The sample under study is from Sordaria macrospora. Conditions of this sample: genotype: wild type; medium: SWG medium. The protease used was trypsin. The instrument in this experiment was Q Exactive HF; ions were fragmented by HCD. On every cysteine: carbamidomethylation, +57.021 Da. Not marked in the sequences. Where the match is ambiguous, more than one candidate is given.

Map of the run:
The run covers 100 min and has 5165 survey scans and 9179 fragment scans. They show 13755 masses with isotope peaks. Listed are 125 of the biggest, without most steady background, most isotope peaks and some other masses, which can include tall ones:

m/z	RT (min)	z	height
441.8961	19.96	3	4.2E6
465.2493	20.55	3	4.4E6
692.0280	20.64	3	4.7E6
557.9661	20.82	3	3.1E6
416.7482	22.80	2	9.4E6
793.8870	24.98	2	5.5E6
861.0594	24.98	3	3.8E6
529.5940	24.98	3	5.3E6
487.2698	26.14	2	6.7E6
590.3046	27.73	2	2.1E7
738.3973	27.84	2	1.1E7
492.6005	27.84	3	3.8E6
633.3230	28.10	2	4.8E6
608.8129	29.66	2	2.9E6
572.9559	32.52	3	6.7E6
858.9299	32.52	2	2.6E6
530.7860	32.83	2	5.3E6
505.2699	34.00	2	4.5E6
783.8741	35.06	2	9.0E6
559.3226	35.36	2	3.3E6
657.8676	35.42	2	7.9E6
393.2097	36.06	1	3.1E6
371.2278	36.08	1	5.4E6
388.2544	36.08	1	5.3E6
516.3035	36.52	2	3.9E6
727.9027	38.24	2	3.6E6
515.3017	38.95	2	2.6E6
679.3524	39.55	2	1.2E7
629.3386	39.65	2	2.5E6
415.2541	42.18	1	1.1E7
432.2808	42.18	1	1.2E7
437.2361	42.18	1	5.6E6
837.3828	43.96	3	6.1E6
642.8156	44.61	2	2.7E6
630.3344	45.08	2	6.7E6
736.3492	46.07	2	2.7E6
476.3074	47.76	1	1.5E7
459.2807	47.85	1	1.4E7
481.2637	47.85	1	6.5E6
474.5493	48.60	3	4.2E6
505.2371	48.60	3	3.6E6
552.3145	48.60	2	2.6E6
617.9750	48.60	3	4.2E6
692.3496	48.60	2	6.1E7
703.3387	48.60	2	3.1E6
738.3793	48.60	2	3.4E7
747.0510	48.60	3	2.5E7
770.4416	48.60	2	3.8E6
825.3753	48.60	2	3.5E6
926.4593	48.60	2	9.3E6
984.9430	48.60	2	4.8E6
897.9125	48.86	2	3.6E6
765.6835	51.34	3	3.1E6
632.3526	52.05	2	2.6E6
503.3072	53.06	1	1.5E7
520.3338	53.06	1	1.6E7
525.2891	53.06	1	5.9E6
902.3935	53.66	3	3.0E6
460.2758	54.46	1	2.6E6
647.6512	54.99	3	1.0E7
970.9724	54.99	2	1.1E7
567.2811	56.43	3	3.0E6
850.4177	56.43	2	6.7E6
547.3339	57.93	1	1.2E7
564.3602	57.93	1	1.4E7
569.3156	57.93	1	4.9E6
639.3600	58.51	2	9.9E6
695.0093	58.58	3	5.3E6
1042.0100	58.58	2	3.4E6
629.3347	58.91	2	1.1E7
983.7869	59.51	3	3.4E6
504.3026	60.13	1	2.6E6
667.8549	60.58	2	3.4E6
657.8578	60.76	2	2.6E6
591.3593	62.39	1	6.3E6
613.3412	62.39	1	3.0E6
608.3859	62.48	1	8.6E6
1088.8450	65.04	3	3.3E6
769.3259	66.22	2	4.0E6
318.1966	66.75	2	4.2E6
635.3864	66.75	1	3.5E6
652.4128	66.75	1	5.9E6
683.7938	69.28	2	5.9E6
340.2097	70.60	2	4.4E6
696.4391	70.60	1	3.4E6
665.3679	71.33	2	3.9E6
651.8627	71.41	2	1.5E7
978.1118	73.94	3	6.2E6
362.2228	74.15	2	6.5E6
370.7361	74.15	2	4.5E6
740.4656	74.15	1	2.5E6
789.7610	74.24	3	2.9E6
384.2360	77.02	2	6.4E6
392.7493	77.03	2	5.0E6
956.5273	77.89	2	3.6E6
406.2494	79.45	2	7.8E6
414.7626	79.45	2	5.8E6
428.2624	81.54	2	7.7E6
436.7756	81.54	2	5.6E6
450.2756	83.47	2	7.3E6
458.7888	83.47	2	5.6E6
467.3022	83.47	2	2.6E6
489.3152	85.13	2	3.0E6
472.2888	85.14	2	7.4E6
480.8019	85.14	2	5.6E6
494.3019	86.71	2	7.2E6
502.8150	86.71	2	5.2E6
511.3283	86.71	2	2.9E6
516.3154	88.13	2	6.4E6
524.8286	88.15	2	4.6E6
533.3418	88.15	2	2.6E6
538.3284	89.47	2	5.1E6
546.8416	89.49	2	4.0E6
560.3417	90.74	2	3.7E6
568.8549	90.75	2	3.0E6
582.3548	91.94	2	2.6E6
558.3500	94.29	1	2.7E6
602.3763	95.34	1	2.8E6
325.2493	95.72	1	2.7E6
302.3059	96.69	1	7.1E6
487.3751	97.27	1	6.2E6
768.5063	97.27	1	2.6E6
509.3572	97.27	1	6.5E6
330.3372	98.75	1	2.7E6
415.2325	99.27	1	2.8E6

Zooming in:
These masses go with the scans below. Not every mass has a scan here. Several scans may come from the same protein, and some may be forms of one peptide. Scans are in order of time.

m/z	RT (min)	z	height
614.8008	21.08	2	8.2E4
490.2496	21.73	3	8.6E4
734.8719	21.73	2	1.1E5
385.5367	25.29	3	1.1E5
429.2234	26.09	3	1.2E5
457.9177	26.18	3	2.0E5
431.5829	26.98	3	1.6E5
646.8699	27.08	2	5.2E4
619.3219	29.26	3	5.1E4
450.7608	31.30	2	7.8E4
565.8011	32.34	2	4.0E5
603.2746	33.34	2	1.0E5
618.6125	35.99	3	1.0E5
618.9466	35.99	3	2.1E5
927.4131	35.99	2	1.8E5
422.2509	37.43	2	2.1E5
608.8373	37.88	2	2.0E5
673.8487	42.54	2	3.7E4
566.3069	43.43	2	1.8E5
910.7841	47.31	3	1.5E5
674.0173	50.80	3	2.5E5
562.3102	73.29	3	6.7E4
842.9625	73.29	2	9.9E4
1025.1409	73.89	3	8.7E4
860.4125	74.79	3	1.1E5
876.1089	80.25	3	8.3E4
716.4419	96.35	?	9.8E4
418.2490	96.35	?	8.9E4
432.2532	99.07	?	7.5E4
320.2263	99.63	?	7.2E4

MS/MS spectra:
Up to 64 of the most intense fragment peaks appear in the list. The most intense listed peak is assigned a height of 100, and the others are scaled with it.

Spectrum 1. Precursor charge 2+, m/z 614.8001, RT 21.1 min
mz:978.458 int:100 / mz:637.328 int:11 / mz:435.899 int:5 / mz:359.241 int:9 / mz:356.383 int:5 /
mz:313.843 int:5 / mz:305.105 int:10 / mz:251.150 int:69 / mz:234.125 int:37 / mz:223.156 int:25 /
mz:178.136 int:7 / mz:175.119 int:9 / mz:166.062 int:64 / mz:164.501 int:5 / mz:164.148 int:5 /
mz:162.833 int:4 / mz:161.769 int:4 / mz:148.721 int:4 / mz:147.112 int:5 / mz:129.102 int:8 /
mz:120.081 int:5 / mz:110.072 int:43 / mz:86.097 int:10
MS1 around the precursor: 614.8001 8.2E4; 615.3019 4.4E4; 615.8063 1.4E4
Peak labels: imm L/I at 86.097, imm H at 110.072, y1 at 175.119, a2 at 223.156, b2 at 251.150, y3 at 359.241, y5 at 637.328, y8 at 978.458
Candidate: IHPEDYDLAR (90%)
Protein: Transcription elongation factor Spt6 (SMACR_06525, A0A8S8ZCZ9)

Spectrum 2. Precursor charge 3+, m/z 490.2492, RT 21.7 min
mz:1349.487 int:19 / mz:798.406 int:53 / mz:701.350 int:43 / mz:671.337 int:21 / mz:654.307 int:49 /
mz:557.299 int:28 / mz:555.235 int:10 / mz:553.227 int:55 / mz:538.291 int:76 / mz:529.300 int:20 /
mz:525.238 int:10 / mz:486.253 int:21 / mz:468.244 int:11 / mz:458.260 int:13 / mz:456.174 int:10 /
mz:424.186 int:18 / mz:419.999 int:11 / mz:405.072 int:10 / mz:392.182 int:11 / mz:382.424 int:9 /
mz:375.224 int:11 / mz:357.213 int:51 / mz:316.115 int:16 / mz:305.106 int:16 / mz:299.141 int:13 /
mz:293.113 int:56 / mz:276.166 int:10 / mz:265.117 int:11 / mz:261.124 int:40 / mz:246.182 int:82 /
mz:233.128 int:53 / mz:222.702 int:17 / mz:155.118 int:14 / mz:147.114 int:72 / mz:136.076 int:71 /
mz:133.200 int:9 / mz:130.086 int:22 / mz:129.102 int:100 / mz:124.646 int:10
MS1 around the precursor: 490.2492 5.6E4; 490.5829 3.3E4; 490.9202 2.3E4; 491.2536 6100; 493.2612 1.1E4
Peak labels: y1-H2O at 129.102, y1-NH3 at 130.086, imm Y at 136.076, y1 at 147.114, internal-PY-CO at 233.128, y2 at 246.182, internal-PY at 261.124, internal-YE-CO at 265.117, internal-YE at 293.113, internal-DEA at 316.115, b3 at 357.213, y3 at 375.224, internal-YEV at 392.182, internal-PYY at 424.186, internal-YYE at 456.174, a4 at 458.260, b4-H2O at 468.244, b4 at 486.253, a5 at 529.300, y4 at 538.291, internal-PYYE at 553.227, b5 at 557.299, b6-NH3 at 654.307, b6 at 671.337, y5 at 701.350, y6 at 798.406
Candidate: KIDEANPYYEVK (99%)
Protein: Transcription elongation factor Spt6 (SMACR_06525, A0A8S8ZCZ9)

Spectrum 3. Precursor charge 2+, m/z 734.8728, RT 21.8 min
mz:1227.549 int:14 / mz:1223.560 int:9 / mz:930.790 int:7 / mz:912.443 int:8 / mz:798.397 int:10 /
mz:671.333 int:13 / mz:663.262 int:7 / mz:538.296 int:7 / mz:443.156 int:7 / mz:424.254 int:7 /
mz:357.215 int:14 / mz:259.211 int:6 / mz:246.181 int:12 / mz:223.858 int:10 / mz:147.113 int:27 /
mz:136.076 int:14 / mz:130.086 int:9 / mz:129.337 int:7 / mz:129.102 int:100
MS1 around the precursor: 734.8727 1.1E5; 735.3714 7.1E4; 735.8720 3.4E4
The same neutral mass as scan 2, in a different charge state and at about the same time. Shared peaks include that scan's b3, b6, y1, y2, y4 and y6.
Peak labels: y1-H2O at 129.102, y1-NH3 at 130.086, imm Y at 136.076, y1 at 147.113, y2 at 246.181, b3 at 357.215, y4 at 538.296, b6 at 671.333, y6 at 798.397, y7 at 912.443, b10 at 1223.560, y10 at 1227.549
Candidate: KIDEANPYYEVK (99%)
Protein: Transcription elongation factor Spt6 (SMACR_06525, A0A8S8ZCZ9)

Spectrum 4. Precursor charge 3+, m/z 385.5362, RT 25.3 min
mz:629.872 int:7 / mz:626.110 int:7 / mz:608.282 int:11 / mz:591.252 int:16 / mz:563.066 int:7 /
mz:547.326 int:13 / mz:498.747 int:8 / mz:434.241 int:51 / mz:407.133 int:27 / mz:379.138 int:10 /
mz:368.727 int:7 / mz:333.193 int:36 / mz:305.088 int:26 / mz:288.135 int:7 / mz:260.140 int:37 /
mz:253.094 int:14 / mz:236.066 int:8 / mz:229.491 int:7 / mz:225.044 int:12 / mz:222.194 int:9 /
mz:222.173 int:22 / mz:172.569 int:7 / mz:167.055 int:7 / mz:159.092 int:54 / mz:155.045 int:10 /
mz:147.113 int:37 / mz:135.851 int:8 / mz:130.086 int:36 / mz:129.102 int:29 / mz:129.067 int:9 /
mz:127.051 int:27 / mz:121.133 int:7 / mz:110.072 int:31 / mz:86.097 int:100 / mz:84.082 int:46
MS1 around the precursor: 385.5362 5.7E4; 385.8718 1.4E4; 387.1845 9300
Peak labels: imm K-NH3 at 84.082, imm L/I at 86.097, imm H at 110.072, y1-H2O at 129.102, y1-NH3 at 130.086, y1 at 147.113, b2-NH3 at 155.045, imm W at 159.092, internal-DH at 253.094, internal-TW-CO at 260.140, internal-TW at 288.135, y2 at 333.193, b4-NH3 at 407.133, y3 at 434.241, y4 at 547.326, b6-NH3 at 591.252, b6 at 608.282
Candidate: GNDHLAITWK (90%)
Protein: Transcription elongation factor Spt6 (SMACR_06525, A0A8S8ZCZ9)

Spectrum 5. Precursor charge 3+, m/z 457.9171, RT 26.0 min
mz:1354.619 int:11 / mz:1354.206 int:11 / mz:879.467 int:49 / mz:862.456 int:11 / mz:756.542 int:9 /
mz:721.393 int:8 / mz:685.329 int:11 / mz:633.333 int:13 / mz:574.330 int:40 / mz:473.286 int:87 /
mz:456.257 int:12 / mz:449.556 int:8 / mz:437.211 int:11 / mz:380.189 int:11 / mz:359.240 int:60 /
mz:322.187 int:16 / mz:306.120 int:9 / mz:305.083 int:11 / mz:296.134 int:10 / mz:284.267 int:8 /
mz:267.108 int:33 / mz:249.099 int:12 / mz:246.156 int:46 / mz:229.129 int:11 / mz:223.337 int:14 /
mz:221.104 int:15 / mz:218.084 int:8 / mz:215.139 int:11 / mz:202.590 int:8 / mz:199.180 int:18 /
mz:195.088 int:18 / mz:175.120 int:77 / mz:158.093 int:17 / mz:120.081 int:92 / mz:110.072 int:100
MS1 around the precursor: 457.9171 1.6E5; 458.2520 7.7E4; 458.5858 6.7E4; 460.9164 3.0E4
Peak labels: imm H at 110.072, imm F at 120.081, y1-NH3 at 158.093, y1 at 175.120, internal-HG at 195.088, a2 at 199.180, y2-NH3 at 229.129, y2 at 246.156, internal-EH-H2O at 249.099, internal-EH at 267.108, internal-HGT at 296.134, y3 at 359.240, internal-LEH at 380.189, internal-LEHG at 437.211, y4-NH3 at 456.257, y4 at 473.286, y5 at 574.330, b6-H2O at 633.333, y6 at 721.393, y8 at 879.467
Candidate: ILEHGTFTNLAR (99%)
Protein: Transcription elongation factor Spt6 (SMACR_06525, A0A8S8ZCZ9)

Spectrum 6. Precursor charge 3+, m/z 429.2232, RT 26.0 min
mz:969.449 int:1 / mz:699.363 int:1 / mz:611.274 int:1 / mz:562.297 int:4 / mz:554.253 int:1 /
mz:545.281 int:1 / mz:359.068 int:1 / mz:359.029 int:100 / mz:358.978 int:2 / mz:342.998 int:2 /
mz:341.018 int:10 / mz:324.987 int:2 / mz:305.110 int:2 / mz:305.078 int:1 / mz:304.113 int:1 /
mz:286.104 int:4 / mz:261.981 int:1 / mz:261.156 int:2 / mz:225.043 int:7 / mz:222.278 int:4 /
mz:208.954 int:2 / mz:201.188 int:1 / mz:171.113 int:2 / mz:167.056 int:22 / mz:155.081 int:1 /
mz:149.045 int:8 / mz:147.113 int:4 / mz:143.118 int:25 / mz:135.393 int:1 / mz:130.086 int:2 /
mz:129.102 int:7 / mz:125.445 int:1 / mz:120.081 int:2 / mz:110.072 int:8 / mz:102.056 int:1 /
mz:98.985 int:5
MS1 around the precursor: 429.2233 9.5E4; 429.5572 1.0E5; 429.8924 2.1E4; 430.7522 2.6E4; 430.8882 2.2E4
Peak labels: imm E at 102.056, imm H at 110.072, imm F at 120.081, y1-H2O at 129.102, y1-NH3 at 130.086, a2 at 143.118, y1 at 147.113, b2 at 171.113, y2 at 261.156, internal-SSE-H2O at 286.104, internal-SSE at 304.113, y5-NH3 at 545.281, y5 at 562.297, y6 at 699.363
Candidate: GLSSELHGPFNK (90%)
Protein: Transcription elongation factor Spt6 (SMACR_06525, A0A8S8ZCZ9)

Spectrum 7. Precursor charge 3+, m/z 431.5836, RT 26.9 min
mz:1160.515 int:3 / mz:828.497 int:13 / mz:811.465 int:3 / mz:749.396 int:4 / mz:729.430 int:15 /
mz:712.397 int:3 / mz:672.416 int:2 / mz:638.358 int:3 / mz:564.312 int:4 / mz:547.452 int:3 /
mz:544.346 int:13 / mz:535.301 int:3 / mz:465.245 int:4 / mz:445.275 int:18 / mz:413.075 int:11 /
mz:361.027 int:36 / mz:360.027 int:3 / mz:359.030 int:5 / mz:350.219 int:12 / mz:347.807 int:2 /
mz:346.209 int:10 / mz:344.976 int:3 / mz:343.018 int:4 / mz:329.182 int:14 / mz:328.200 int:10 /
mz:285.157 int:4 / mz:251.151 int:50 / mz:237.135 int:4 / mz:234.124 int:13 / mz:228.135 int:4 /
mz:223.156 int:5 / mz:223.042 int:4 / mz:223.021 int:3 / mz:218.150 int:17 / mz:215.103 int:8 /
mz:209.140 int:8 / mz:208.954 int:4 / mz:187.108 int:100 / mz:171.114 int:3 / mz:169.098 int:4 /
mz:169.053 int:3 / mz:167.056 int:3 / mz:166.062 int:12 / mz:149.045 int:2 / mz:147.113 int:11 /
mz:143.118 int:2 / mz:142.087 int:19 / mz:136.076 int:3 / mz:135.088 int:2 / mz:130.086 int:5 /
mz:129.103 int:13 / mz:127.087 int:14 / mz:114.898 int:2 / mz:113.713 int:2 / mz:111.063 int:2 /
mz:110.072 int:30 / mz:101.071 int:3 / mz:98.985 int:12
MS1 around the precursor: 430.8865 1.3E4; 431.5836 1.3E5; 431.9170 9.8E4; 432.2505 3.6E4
Peak labels: imm Q at 101.071, imm H at 110.072, y1-H2O at 129.103, y1-NH3 at 130.086, y1 at 147.113, a2 at 187.108, internal-HV-CO at 209.140, b2 at 215.103, y2 at 218.150, internal-LH-CO at 223.156, internal-QV at 228.135, internal-HV at 237.135, internal-LH at 251.151, internal-VGQ at 285.157, y3-H2O at 328.200, y3-NH3 at 329.182, y3 at 346.209, internal-VLH at 350.219, y4 at 445.275, b4 at 465.245, y5 at 544.346, b5 at 564.312, y7-NH3 at 712.397, y7 at 729.430, b7 at 749.396, y8-NH3 at 811.465, y8 at 828.497
Candidate: DVLHVGQVVQAK (99%)
Protein: Transcription elongation factor Spt6 (SMACR_06525, A0A8S8ZCZ9)

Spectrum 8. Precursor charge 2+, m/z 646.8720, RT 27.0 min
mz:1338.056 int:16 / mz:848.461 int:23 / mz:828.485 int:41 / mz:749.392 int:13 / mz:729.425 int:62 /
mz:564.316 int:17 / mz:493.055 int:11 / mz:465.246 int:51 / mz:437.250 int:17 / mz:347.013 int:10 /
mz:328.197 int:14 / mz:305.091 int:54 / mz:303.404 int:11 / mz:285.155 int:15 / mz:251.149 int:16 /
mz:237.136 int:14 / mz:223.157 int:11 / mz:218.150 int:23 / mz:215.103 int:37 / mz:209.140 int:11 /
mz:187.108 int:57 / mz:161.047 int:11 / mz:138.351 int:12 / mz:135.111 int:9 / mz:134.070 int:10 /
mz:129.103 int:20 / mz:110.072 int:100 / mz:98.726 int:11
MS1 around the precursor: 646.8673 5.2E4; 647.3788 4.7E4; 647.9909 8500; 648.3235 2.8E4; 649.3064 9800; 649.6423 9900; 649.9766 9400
Same neutral mass as scan 7, at another charge and at about the same time. Recurring here: that scan's b2, b4, b5, b7, y2, y7 and y8.
Peak labels: imm H at 110.072, y1-H2O at 129.103, a2 at 187.108, internal-HV-CO at 209.140, b2 at 215.103, y2 at 218.150, internal-LH-CO at 223.157, internal-HV at 237.136, internal-LH at 251.149, internal-VGQ at 285.155, y6-NH3(2+) at 328.197, a4 at 437.250, b4 at 465.246, b5 at 564.316, y7 at 729.425, b7 at 749.392, y8 at 828.485, b8 at 848.461
Candidate: DVLHVGQVVQAK (99%)
Protein: Transcription elongation factor Spt6 (SMACR_06525, A0A8S8ZCZ9)

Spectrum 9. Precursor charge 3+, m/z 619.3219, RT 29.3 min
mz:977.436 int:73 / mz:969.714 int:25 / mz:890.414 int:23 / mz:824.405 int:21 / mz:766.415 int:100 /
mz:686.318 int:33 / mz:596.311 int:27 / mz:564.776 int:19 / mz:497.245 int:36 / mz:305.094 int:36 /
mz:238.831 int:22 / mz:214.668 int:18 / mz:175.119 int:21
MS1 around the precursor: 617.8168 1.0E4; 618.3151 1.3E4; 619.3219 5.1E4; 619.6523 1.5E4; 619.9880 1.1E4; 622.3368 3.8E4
Peak labels: y1 at 175.119, b4 at 497.245, b5 at 596.311, y6 at 686.318, b7 at 766.415, y8 at 890.414, y9 at 977.436
Candidate: RQPDVIGISGFSADTHR (90%)
Protein: Transcription elongation factor Spt6 (SMACR_06525, A0A8S8ZCZ9)

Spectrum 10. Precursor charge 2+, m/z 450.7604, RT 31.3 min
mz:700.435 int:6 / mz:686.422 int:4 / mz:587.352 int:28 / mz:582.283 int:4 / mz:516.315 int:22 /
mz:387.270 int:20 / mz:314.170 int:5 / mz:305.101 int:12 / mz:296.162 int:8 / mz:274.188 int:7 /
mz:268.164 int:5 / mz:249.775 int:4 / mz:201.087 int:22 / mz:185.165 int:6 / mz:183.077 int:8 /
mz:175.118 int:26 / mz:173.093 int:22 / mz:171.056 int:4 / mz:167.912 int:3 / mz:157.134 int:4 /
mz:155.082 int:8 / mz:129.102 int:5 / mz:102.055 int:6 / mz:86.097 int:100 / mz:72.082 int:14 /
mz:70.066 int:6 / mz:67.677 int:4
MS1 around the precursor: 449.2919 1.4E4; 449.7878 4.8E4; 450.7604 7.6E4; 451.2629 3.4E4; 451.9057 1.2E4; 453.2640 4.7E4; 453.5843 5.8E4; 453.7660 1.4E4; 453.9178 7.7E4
Peak labels: imm V at 72.082, imm L/I at 86.097, a1 at 102.055, a2 at 173.093, y1 at 175.118, b2-H2O at 183.077, b2 at 201.087, y2 at 274.188, b3-H2O at 296.162, b3 at 314.170, y3 at 387.270, y4 at 516.315, y5 at 587.352, y6 at 700.435
Candidate: EALAELVR (99%)
Protein: Transcription elongation factor Spt6 (SMACR_06525, A0A8S8ZCZ9)

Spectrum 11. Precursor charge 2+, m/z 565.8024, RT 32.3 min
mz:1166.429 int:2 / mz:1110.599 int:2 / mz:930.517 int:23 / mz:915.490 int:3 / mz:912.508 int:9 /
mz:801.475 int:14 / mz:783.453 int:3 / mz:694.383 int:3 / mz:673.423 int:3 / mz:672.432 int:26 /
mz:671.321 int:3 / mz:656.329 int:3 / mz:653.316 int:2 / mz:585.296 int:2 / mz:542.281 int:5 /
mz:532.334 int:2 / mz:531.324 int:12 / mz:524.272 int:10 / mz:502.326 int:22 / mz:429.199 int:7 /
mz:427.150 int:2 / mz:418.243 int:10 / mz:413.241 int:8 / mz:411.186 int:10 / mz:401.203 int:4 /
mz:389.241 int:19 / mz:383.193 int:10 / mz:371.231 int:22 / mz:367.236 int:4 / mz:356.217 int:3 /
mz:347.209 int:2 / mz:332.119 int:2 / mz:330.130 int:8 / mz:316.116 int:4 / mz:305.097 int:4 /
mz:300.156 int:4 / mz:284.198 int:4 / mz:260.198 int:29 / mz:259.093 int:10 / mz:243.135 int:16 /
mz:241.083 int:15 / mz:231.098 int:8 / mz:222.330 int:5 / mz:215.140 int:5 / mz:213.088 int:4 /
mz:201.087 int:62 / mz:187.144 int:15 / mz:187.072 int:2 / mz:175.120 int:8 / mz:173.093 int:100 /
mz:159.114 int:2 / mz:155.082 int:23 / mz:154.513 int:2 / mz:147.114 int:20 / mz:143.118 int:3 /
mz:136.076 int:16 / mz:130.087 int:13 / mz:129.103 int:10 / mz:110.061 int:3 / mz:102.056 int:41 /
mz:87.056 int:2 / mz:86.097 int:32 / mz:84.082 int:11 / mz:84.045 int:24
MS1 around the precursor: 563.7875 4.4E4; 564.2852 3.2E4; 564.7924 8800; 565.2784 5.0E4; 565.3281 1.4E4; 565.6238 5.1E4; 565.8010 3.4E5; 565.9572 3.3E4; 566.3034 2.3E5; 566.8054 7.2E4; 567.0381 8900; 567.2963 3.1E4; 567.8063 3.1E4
Peak labels: imm E-H2O at 84.045, imm K-NH3 at 84.082, imm L/I at 86.097, imm E at 102.056, y1-H2O at 129.103, y1-NH3 at 130.087, y1 at 147.114, a2 at 173.093, internal-EG at 187.072, b2 at 201.087, internal-IE-CO at 215.140, internal-EE-CO at 231.098, internal-EE-H2O at 241.083, internal-IE at 243.135, internal-EE at 259.093, y2 at 260.198, internal-GLI at 284.198, internal-EGL at 300.156, internal-EEG at 316.116, b3 at 330.130, internal-LIE at 356.217, y3-H2O at 371.231, y3 at 389.241, internal-EGLI at 413.241, internal-EEGL at 429.199, y4 at 502.326, y6 at 672.432, y7 at 801.475, y8-H2O at 912.508, y8 at 930.517
Candidate: AEEEGLIEIK (99%)
Protein: Transcription elongation factor Spt6 (SMACR_06525, A0A8S8ZCZ9)

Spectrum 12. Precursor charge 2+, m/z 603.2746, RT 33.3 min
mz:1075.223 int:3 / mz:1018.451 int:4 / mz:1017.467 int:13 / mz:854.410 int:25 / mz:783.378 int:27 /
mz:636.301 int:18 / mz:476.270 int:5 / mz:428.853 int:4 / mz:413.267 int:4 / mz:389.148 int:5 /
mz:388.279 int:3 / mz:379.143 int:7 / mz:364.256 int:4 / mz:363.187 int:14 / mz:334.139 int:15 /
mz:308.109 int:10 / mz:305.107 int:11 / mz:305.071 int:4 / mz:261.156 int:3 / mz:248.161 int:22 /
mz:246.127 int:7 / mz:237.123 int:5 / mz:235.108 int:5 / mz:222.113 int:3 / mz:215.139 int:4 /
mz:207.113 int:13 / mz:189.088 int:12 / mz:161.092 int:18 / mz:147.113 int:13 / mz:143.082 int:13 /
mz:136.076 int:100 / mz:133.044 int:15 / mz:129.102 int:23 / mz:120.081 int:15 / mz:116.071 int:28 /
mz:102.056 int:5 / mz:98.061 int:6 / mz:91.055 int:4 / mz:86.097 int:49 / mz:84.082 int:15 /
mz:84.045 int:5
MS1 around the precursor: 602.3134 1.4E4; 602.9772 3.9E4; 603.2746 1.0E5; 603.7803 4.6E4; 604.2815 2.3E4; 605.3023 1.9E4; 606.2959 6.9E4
Peak labels: imm K-NH3 at 84.082, imm L/I at 86.097, imm F at 120.081, y1-H2O at 129.102, imm C(cam) at 133.044, imm Y at 136.076, y1 at 147.113, a2 at 161.092, b2 at 189.088, internal-YA-CO at 207.113, internal-YA at 235.108, y2 at 248.161, internal-FC at 308.109, b3-H2O at 334.139, y3 at 363.187, internal-AFC at 379.143, internal-CID at 389.148, y4 at 476.270, y5 at 636.301, y6 at 783.378, y7 at 854.410, y8 at 1017.467
Candidate: STYAFCIDTK (90%)
Protein: Transcription elongation factor Spt6 (SMACR_06525, A0A8S8ZCZ9)

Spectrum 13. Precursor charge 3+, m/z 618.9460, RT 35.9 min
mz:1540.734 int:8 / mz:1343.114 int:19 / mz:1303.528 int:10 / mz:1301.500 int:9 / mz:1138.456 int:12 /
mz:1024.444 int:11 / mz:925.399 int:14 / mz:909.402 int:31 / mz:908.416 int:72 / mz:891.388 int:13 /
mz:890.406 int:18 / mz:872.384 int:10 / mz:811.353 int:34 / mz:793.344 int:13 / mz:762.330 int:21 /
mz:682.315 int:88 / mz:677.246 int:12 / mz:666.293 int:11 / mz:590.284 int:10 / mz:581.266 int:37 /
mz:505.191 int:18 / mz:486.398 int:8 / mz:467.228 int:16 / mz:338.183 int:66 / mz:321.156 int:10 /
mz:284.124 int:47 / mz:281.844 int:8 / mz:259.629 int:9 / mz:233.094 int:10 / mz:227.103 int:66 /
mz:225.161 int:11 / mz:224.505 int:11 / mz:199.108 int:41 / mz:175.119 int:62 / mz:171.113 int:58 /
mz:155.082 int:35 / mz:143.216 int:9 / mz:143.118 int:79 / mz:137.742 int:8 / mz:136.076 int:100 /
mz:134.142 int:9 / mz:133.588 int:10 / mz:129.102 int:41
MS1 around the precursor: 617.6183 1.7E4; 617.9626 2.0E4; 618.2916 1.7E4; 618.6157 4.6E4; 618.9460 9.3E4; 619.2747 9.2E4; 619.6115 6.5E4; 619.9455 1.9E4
Peak labels: imm Y at 136.076, a2 at 143.118, internal-GP at 155.082, b2 at 171.113, y1 at 175.119, internal-PE-CO at 199.108, internal-PE at 227.103, internal-GPE at 284.124, y2-NH3 at 321.156, y2 at 338.183, y3 at 467.228, internal-PEYD at 505.191, y4 at 581.266, y5 at 682.315, y6-H2O at 793.344, y6 at 811.353, y7-H2O at 890.406, y7-NH3 at 891.388, y7 at 908.416, y9 at 1138.456
Candidate: GLVGPEYDDPETNEYR picked at isotope +1 (99%)
Protein: Transcription elongation factor Spt6 (SMACR_06525, A0A8S8ZCZ9)

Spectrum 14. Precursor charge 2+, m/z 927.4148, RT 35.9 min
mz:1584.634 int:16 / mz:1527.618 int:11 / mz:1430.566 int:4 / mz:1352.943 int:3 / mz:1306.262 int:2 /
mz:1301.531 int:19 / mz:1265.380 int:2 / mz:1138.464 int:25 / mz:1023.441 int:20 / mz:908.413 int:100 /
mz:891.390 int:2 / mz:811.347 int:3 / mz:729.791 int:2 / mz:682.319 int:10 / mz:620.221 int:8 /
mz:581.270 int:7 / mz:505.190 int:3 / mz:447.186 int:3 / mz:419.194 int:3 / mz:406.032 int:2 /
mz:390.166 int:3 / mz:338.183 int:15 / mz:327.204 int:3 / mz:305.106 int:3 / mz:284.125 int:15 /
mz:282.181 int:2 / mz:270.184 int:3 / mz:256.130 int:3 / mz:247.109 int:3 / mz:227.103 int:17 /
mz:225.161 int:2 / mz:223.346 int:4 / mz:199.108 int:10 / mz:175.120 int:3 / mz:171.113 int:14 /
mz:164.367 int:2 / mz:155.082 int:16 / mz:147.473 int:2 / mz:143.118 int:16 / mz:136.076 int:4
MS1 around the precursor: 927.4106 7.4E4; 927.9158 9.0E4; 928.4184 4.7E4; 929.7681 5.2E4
Peak labels: imm Y at 136.076, a2 at 143.118, internal-GP at 155.082, b2 at 171.113, y1 at 175.120, internal-PE-CO at 199.108, internal-PE at 227.103, b3 at 270.184, internal-GPE at 284.125, b4 at 327.204, y2 at 338.183, internal-PEY at 390.166, internal-GPEY at 447.186, y4 at 581.270, internal-PEYDD at 620.221, y5 at 682.319, y6 at 811.347, y7-NH3 at 891.390, y7 at 908.413, y8 at 1023.441, y9 at 1138.464, y10 at 1301.531, y11 at 1430.566, y12 at 1527.618, y13 at 1584.634
Candidate: GLVGPEYDDPETNEYR (99%)
Protein: Transcription elongation factor Spt6 (SMACR_06525, A0A8S8ZCZ9)

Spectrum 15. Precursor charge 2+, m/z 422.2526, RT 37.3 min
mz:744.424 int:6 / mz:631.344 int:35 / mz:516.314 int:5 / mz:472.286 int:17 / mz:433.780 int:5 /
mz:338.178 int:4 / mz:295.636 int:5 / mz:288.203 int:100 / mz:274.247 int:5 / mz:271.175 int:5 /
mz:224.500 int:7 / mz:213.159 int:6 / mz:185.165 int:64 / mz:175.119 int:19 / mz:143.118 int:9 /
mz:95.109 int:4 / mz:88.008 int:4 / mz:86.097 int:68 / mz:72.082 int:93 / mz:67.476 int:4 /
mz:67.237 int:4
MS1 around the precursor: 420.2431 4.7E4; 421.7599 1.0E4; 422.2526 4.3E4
Peak labels: imm V at 72.082, imm L/I at 86.097, y1 at 175.119, a2 at 185.165, b2 at 213.159, y2-NH3 at 271.175, y2 at 288.203, y4 at 516.314, y5 at 631.344, y6 at 744.424
Candidate: VLDLDIR (99%)
Protein: Transcription elongation factor Spt6 (SMACR_06525, A0A8S8ZCZ9)

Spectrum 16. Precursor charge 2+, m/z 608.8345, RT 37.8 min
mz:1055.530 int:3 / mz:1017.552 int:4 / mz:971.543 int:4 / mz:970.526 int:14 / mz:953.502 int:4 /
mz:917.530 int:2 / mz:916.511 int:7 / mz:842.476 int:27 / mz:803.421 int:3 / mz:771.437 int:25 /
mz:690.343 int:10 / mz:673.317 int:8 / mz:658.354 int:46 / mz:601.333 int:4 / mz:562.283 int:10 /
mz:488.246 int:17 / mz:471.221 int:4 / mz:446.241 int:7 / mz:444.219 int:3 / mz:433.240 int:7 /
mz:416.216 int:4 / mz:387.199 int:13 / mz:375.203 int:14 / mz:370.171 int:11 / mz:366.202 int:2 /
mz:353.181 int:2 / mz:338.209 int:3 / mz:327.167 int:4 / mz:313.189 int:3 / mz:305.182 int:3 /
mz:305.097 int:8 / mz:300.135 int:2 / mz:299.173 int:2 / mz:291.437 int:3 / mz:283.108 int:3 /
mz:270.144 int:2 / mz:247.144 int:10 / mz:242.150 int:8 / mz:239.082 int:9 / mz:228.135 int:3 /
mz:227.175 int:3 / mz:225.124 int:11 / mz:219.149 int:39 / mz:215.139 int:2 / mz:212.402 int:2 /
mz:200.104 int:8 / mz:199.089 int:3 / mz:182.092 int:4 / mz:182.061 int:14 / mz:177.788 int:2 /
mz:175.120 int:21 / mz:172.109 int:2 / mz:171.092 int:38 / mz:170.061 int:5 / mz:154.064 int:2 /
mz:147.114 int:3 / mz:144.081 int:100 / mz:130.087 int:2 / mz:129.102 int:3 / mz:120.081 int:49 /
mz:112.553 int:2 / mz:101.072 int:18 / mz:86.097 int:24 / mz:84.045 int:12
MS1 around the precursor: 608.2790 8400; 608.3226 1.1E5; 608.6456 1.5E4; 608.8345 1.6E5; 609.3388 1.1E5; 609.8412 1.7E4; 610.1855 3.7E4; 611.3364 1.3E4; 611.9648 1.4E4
Peak labels: imm Q-NH3 at 84.045, imm L/I at 86.097, imm Q at 101.072, imm F at 120.081, internal-QA-CO at 172.109, y1 at 175.120, internal-QA at 200.104, internal-IT at 215.139, a2 at 219.149, internal-VQ at 228.135, internal-ALG at 242.150, b2 at 247.144, internal-VQA at 299.173, internal-QAL at 313.189, y3-NH3 at 370.171, b3 at 375.203, y3 at 387.199, b4 at 446.241, y4-NH3 at 471.221, y4 at 488.246, y5 at 601.333, y6 at 658.354, y7 at 771.437, y8 at 842.476, y9-NH3 at 953.502, y9 at 970.526
Candidate: FVQALGITPDR (90%)
Protein: Transcription elongation factor Spt6 (SMACR_06525, A0A8S8ZCZ9)

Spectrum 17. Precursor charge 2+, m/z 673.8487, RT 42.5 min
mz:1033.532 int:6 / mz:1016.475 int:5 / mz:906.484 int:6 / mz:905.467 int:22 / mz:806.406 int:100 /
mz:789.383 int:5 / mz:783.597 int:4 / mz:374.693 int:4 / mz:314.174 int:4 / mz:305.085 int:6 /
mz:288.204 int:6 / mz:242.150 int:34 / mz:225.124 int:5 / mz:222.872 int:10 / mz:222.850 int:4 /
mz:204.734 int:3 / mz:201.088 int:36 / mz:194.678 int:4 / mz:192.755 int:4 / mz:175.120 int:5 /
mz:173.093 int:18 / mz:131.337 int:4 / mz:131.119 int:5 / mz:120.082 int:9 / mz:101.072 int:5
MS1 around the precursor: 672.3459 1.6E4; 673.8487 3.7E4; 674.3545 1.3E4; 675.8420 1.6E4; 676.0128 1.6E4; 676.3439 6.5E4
Peak labels: imm Q at 101.072, a2 at 173.093, y1 at 175.120, b2 at 201.088, internal-LQ at 242.150, y2 at 288.204, b3 at 314.174, y6-NH3 at 789.383, y6 at 806.406, y7 at 905.467, y8 at 1033.532
Candidate: AELQVPYEELR (99%)
Protein: Transcription elongation factor Spt6 (SMACR_06525, A0A8S8ZCZ9)

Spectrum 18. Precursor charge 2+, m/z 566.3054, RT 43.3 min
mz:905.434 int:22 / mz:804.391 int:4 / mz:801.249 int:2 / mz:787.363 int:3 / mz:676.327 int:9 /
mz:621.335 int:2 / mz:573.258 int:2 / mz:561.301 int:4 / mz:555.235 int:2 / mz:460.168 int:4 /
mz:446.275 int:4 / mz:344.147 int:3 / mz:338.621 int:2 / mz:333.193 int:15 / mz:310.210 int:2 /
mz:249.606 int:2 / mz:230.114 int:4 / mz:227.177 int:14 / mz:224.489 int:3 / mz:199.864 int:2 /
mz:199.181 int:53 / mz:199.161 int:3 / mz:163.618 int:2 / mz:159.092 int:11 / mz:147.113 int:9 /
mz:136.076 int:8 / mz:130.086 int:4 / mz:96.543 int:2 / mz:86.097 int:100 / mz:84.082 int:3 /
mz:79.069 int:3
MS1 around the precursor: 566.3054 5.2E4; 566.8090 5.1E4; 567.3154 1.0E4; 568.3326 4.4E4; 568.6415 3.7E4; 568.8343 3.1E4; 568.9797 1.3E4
Peak labels: imm K-NH3 at 84.082, imm L/I at 86.097, y1-NH3 at 130.086, y1 at 147.113, imm W at 159.092, a2 at 199.181, b2 at 227.177, internal-TQ at 230.114, b3-H2O at 310.210, y2 at 333.193, internal-DDL at 344.147, y3 at 446.275, internal-TQDD at 460.168, y4 at 561.301, y5 at 676.327, y6-NH3 at 787.363, y6 at 804.391, y7 at 905.434
Candidate: LLTQDDLWK (99%)
Protein: Transcription elongation factor Spt6 (SMACR_06525, A0A8S8ZCZ9)

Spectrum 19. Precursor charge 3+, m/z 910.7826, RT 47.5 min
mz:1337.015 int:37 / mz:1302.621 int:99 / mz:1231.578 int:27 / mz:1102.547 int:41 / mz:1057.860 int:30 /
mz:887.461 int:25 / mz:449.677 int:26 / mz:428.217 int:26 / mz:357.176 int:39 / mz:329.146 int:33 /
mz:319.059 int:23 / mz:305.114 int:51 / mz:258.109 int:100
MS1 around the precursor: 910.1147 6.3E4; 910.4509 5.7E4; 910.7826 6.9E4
Peak labels: internal-AAD at 258.109, internal-AADA at 329.146, b4 at 357.176, b5 at 428.217, y11 at 1102.547, y12 at 1231.578, y13 at 1302.621
Candidate: VAADALGLDEEDVKAETDENGAGAIVR picked at isotope +2 (60%) / none of these (40%)
Protein: Transcription elongation factor Spt6 (SMACR_06525, A0A8S8ZCZ9), if the peptide is right

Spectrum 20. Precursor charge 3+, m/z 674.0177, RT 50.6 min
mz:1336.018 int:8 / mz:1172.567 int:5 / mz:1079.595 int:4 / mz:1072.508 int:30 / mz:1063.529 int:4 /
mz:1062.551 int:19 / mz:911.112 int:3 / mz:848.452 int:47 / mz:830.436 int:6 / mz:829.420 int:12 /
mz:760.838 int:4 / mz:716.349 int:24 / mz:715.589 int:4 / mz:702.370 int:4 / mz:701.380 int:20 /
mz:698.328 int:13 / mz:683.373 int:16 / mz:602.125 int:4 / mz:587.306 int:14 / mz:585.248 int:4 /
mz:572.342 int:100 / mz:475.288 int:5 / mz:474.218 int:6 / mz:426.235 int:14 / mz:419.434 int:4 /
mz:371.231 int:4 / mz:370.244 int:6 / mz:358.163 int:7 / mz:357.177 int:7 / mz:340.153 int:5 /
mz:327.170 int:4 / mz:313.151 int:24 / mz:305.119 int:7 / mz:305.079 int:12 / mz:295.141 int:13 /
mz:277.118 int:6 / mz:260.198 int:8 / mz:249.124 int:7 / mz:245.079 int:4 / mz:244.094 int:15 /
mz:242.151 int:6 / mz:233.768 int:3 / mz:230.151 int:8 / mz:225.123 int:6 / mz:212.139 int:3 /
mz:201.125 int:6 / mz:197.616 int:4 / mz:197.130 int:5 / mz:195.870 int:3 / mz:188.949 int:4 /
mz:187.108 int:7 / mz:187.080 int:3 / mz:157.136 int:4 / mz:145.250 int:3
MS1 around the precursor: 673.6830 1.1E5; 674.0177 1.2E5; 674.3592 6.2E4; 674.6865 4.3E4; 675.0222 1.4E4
Peak labels: b2-H2O at 212.139, b2 at 230.151, internal-LQ at 242.151, internal-QD at 244.094, internal-ED at 245.079, internal-FE-CO at 249.124, y2 at 260.198, internal-FE at 277.118, internal-PSQ-H2O at 295.141, internal-PSQ at 313.151, internal-EDI-H2O at 340.153, internal-LQD at 357.177, internal-EDI at 358.163, y3-H2O at 370.244, y3-NH3 at 371.231, internal-PSQL at 426.235, b4 at 474.218, y4 at 475.288, y5 at 572.342, b5 at 587.306, y6-H2O at 683.373, y6 at 701.380, b6 at 716.349, y7-H2O at 830.436, y7 at 848.452, y9 at 1062.551, b9 at 1072.508
Candidate: TKEDIELQDVFEPSQLK picked at isotope +1 (99%)
Protein: Transcription elongation factor Spt6 (SMACR_06525, A0A8S8ZCZ9)

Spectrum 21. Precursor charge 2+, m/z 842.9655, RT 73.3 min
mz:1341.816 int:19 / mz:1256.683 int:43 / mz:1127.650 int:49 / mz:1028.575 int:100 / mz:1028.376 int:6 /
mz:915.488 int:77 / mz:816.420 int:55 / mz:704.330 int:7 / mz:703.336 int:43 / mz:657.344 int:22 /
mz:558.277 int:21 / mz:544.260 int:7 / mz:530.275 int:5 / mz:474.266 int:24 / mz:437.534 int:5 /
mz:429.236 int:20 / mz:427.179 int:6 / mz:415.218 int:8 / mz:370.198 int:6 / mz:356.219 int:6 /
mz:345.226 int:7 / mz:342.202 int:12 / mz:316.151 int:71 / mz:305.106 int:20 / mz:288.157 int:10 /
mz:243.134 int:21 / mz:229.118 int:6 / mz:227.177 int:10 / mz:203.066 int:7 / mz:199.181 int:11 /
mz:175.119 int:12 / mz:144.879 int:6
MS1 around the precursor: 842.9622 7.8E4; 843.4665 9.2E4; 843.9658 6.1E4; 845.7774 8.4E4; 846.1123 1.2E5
Peak labels: y1 at 175.119, internal-LL-CO at 199.181, b2 at 203.066, internal-LL at 227.177, internal-DL at 229.118, internal-LE at 243.134, a3 at 288.157, b3 at 316.151, internal-DLL at 342.202, y3 at 345.226, internal-LLE at 356.219, b4 at 429.236, y4 at 474.266, b5 at 558.277, b6 at 657.344, y6 at 703.336, y7 at 816.420, y8 at 915.488, y9 at 1028.575, y10 at 1127.650, y11 at 1256.683
Candidate: SDLLEVIVINDEVAR (99%)
Protein: Transcription elongation factor Spt6 (SMACR_06525, A0A8S8ZCZ9)

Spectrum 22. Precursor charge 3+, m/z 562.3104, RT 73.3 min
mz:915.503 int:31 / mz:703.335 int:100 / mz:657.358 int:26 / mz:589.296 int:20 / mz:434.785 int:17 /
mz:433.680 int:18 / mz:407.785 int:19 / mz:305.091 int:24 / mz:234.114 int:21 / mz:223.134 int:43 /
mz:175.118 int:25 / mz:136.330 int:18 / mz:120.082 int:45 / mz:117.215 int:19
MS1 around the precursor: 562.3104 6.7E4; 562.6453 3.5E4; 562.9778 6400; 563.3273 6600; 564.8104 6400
The same neutral mass as scan 21, at another charge and at about the same time. The peaks in common include scan 21's b6, y1, y6 and y8.
Peak labels: y1 at 175.118, y5 at 589.296, b6 at 657.358, y6 at 703.335, y8 at 915.503
Candidate: SDLLEVIVINDEVAR (90%)
Protein: Transcription elongation factor Spt6 (SMACR_06525, A0A8S8ZCZ9)

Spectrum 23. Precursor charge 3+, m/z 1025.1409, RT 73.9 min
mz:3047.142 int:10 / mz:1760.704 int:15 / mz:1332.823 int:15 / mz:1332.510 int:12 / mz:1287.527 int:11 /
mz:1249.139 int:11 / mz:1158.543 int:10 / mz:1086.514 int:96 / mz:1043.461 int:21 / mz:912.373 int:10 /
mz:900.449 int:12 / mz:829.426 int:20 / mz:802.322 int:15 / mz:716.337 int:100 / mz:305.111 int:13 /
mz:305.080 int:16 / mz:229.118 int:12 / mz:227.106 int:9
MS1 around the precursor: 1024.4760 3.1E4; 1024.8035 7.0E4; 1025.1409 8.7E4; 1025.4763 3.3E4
Peak labels: internal-LD at 229.118, y5 at 716.337, b6 at 802.322, y6 at 829.426, y7 at 900.449, b7-H2O at 912.373, b8 at 1043.461, y9 at 1086.514, b10 at 1287.527
Candidate: EREEEEQLDEEDLDLIGEAIPEWER picked at isotope +2 (90%)
Protein: Transcription elongation factor Spt6 (SMACR_06525, A0A8S8ZCZ9)

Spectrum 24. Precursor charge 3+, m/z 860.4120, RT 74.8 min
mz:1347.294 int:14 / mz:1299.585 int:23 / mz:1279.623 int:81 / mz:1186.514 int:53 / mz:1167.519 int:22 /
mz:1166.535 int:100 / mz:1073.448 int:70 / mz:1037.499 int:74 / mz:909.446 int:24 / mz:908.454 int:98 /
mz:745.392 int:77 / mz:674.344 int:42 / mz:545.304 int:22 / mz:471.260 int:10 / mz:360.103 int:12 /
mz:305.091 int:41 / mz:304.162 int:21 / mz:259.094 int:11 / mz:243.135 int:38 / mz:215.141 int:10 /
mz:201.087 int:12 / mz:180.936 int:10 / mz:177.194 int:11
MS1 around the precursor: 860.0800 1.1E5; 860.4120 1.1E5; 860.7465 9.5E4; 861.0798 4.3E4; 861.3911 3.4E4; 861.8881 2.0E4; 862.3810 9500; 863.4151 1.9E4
Peak labels: internal-AE at 201.087, internal-EL-CO at 215.141, internal-EL at 243.135, internal-EE at 259.094, y2 at 304.162, b3 at 360.103, internal-QDKV at 471.260, y4 at 545.304, y5 at 674.344, y6 at 745.392, y7 at 908.454, y8 at 1037.499, b9 at 1073.448, y9 at 1166.535, b10 at 1186.514, y10 at 1279.623, b11 at 1299.585
Candidate: DDEQDKVNELILEEYAEQLER picked at isotope +1 (99%)
Protein: Transcription elongation factor Spt6 (SMACR_06525, A0A8S8ZCZ9)

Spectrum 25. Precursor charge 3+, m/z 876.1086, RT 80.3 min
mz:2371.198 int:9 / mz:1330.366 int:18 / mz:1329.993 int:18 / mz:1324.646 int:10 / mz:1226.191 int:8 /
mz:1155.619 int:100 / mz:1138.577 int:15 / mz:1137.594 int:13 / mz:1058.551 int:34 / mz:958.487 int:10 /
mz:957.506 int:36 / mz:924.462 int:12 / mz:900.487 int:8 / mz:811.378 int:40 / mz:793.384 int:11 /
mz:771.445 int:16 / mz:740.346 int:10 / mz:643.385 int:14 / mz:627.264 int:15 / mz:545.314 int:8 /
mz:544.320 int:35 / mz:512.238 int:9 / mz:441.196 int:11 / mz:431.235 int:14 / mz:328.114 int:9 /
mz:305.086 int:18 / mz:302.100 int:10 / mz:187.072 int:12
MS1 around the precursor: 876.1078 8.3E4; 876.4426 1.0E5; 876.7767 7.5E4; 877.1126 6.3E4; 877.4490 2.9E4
Peak labels: internal-AD at 187.072, internal-DAD at 302.100, internal-PDD at 328.114, y4 at 431.235, b4 at 441.196, y5 at 544.320, internal-PDDLAD at 627.264, y6 at 643.385, b7 at 740.346, y7 at 771.445, b8 at 811.378, y8 at 900.487, b9 at 924.462, y9 at 957.506, y10 at 1058.551, y11-H2O at 1137.594, b11 at 1138.577, y11 at 1155.619
Candidate: LPDDLADALVDADFPTGEQVINAAR (99%)
Protein: Transcription elongation factor Spt6 (SMACR_06525, A0A8S8ZCZ9)

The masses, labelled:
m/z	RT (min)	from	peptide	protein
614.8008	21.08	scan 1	IHPEDYDLAR	Transcription elongation factor Spt6 (A0A8S8ZCZ9)
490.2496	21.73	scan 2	KIDEANPYYEVK	Transcription elongation factor Spt6 (A0A8S8ZCZ9)
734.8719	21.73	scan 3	KIDEANPYYEVK	Transcription elongation factor Spt6 (A0A8S8ZCZ9)
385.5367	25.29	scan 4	GNDHLAITWK	Transcription elongation factor Spt6 (A0A8S8ZCZ9)
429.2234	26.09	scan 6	GLSSELHGPFNK	Transcription elongation factor Spt6 (A0A8S8ZCZ9)
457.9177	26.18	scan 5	ILEHGTFTNLAR	Transcription elongation factor Spt6 (A0A8S8ZCZ9)
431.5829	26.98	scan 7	DVLHVGQVVQAK	Transcription elongation factor Spt6 (A0A8S8ZCZ9)
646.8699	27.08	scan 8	DVLHVGQVVQAK	Transcription elongation factor Spt6 (A0A8S8ZCZ9)
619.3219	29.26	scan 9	RQPDVIGISGFSADTHR	Transcription elongation factor Spt6 (A0A8S8ZCZ9)
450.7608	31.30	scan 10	EALAELVR	Transcription elongation factor Spt6 (A0A8S8ZCZ9)
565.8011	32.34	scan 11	AEEEGLIEIK	Transcription elongation factor Spt6 (A0A8S8ZCZ9)
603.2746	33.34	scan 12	STYAFCIDTK	Transcription elongation factor Spt6 (A0A8S8ZCZ9)
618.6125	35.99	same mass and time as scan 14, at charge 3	GLVGPEYDDPETNEYR	Transcription elongation factor Spt6 (A0A8S8ZCZ9)
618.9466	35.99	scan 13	GLVGPEYDDPETNEYR picked at isotope +1	Transcription elongation factor Spt6 (A0A8S8ZCZ9)
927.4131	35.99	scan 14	GLVGPEYDDPETNEYR	Transcription elongation factor Spt6 (A0A8S8ZCZ9)
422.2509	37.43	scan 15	VLDLDIR	Transcription elongation factor Spt6 (A0A8S8ZCZ9)
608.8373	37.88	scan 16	FVQALGITPDR	Transcription elongation factor Spt6 (A0A8S8ZCZ9)
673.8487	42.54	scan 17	AELQVPYEELR	Transcription elongation factor Spt6 (A0A8S8ZCZ9)
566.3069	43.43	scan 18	LLTQDDLWK	Transcription elongation factor Spt6 (A0A8S8ZCZ9)
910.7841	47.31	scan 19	VAADALGLDEEDVKAETDENGAGAIVR picked at isotope +2 (uncertain)	Transcription elongation factor Spt6 (A0A8S8ZCZ9), if the peptide is right
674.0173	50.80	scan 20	TKEDIELQDVFEPSQLK picked at isotope +1	Transcription elongation factor Spt6 (A0A8S8ZCZ9)
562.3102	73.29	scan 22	SDLLEVIVINDEVAR	Transcription elongation factor Spt6 (A0A8S8ZCZ9)
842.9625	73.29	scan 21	SDLLEVIVINDEVAR	Transcription elongation factor Spt6 (A0A8S8ZCZ9)
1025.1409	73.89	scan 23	EREEEEQLDEEDLDLIGEAIPEWER picked at isotope +2	Transcription elongation factor Spt6 (A0A8S8ZCZ9)
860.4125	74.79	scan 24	DDEQDKVNELILEEYAEQLER picked at isotope +1	Transcription elongation factor Spt6 (A0A8S8ZCZ9)
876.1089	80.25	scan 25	LPDDLADALVDADFPTGEQVINAAR	Transcription elongation factor Spt6 (A0A8S8ZCZ9)
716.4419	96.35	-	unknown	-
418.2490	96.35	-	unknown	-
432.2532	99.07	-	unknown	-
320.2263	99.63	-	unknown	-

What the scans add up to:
- Scans 1, 2, 3, 4, 5, 6, 7, 8, 9, 10, 11, 12, 13, 14, 15, 16, 17, 18, 20, 21, 22, 23, 24 and 25: 20 peptides of Transcription elongation factor Spt6 (SMACR_06525, A0A8S8ZCZ9). These scans cover residues 88-112, 241-257, 310-321, 375-390, 480-490, 510-534, 572-583, 606-615, 735-746, 752-759, 761-777, 790-820, 986-995, 1028-1048, 1063-1073, 1139-1150, 1244-1253 and 1336-1345 of its 1407 residues. Scan 19 may belong here too.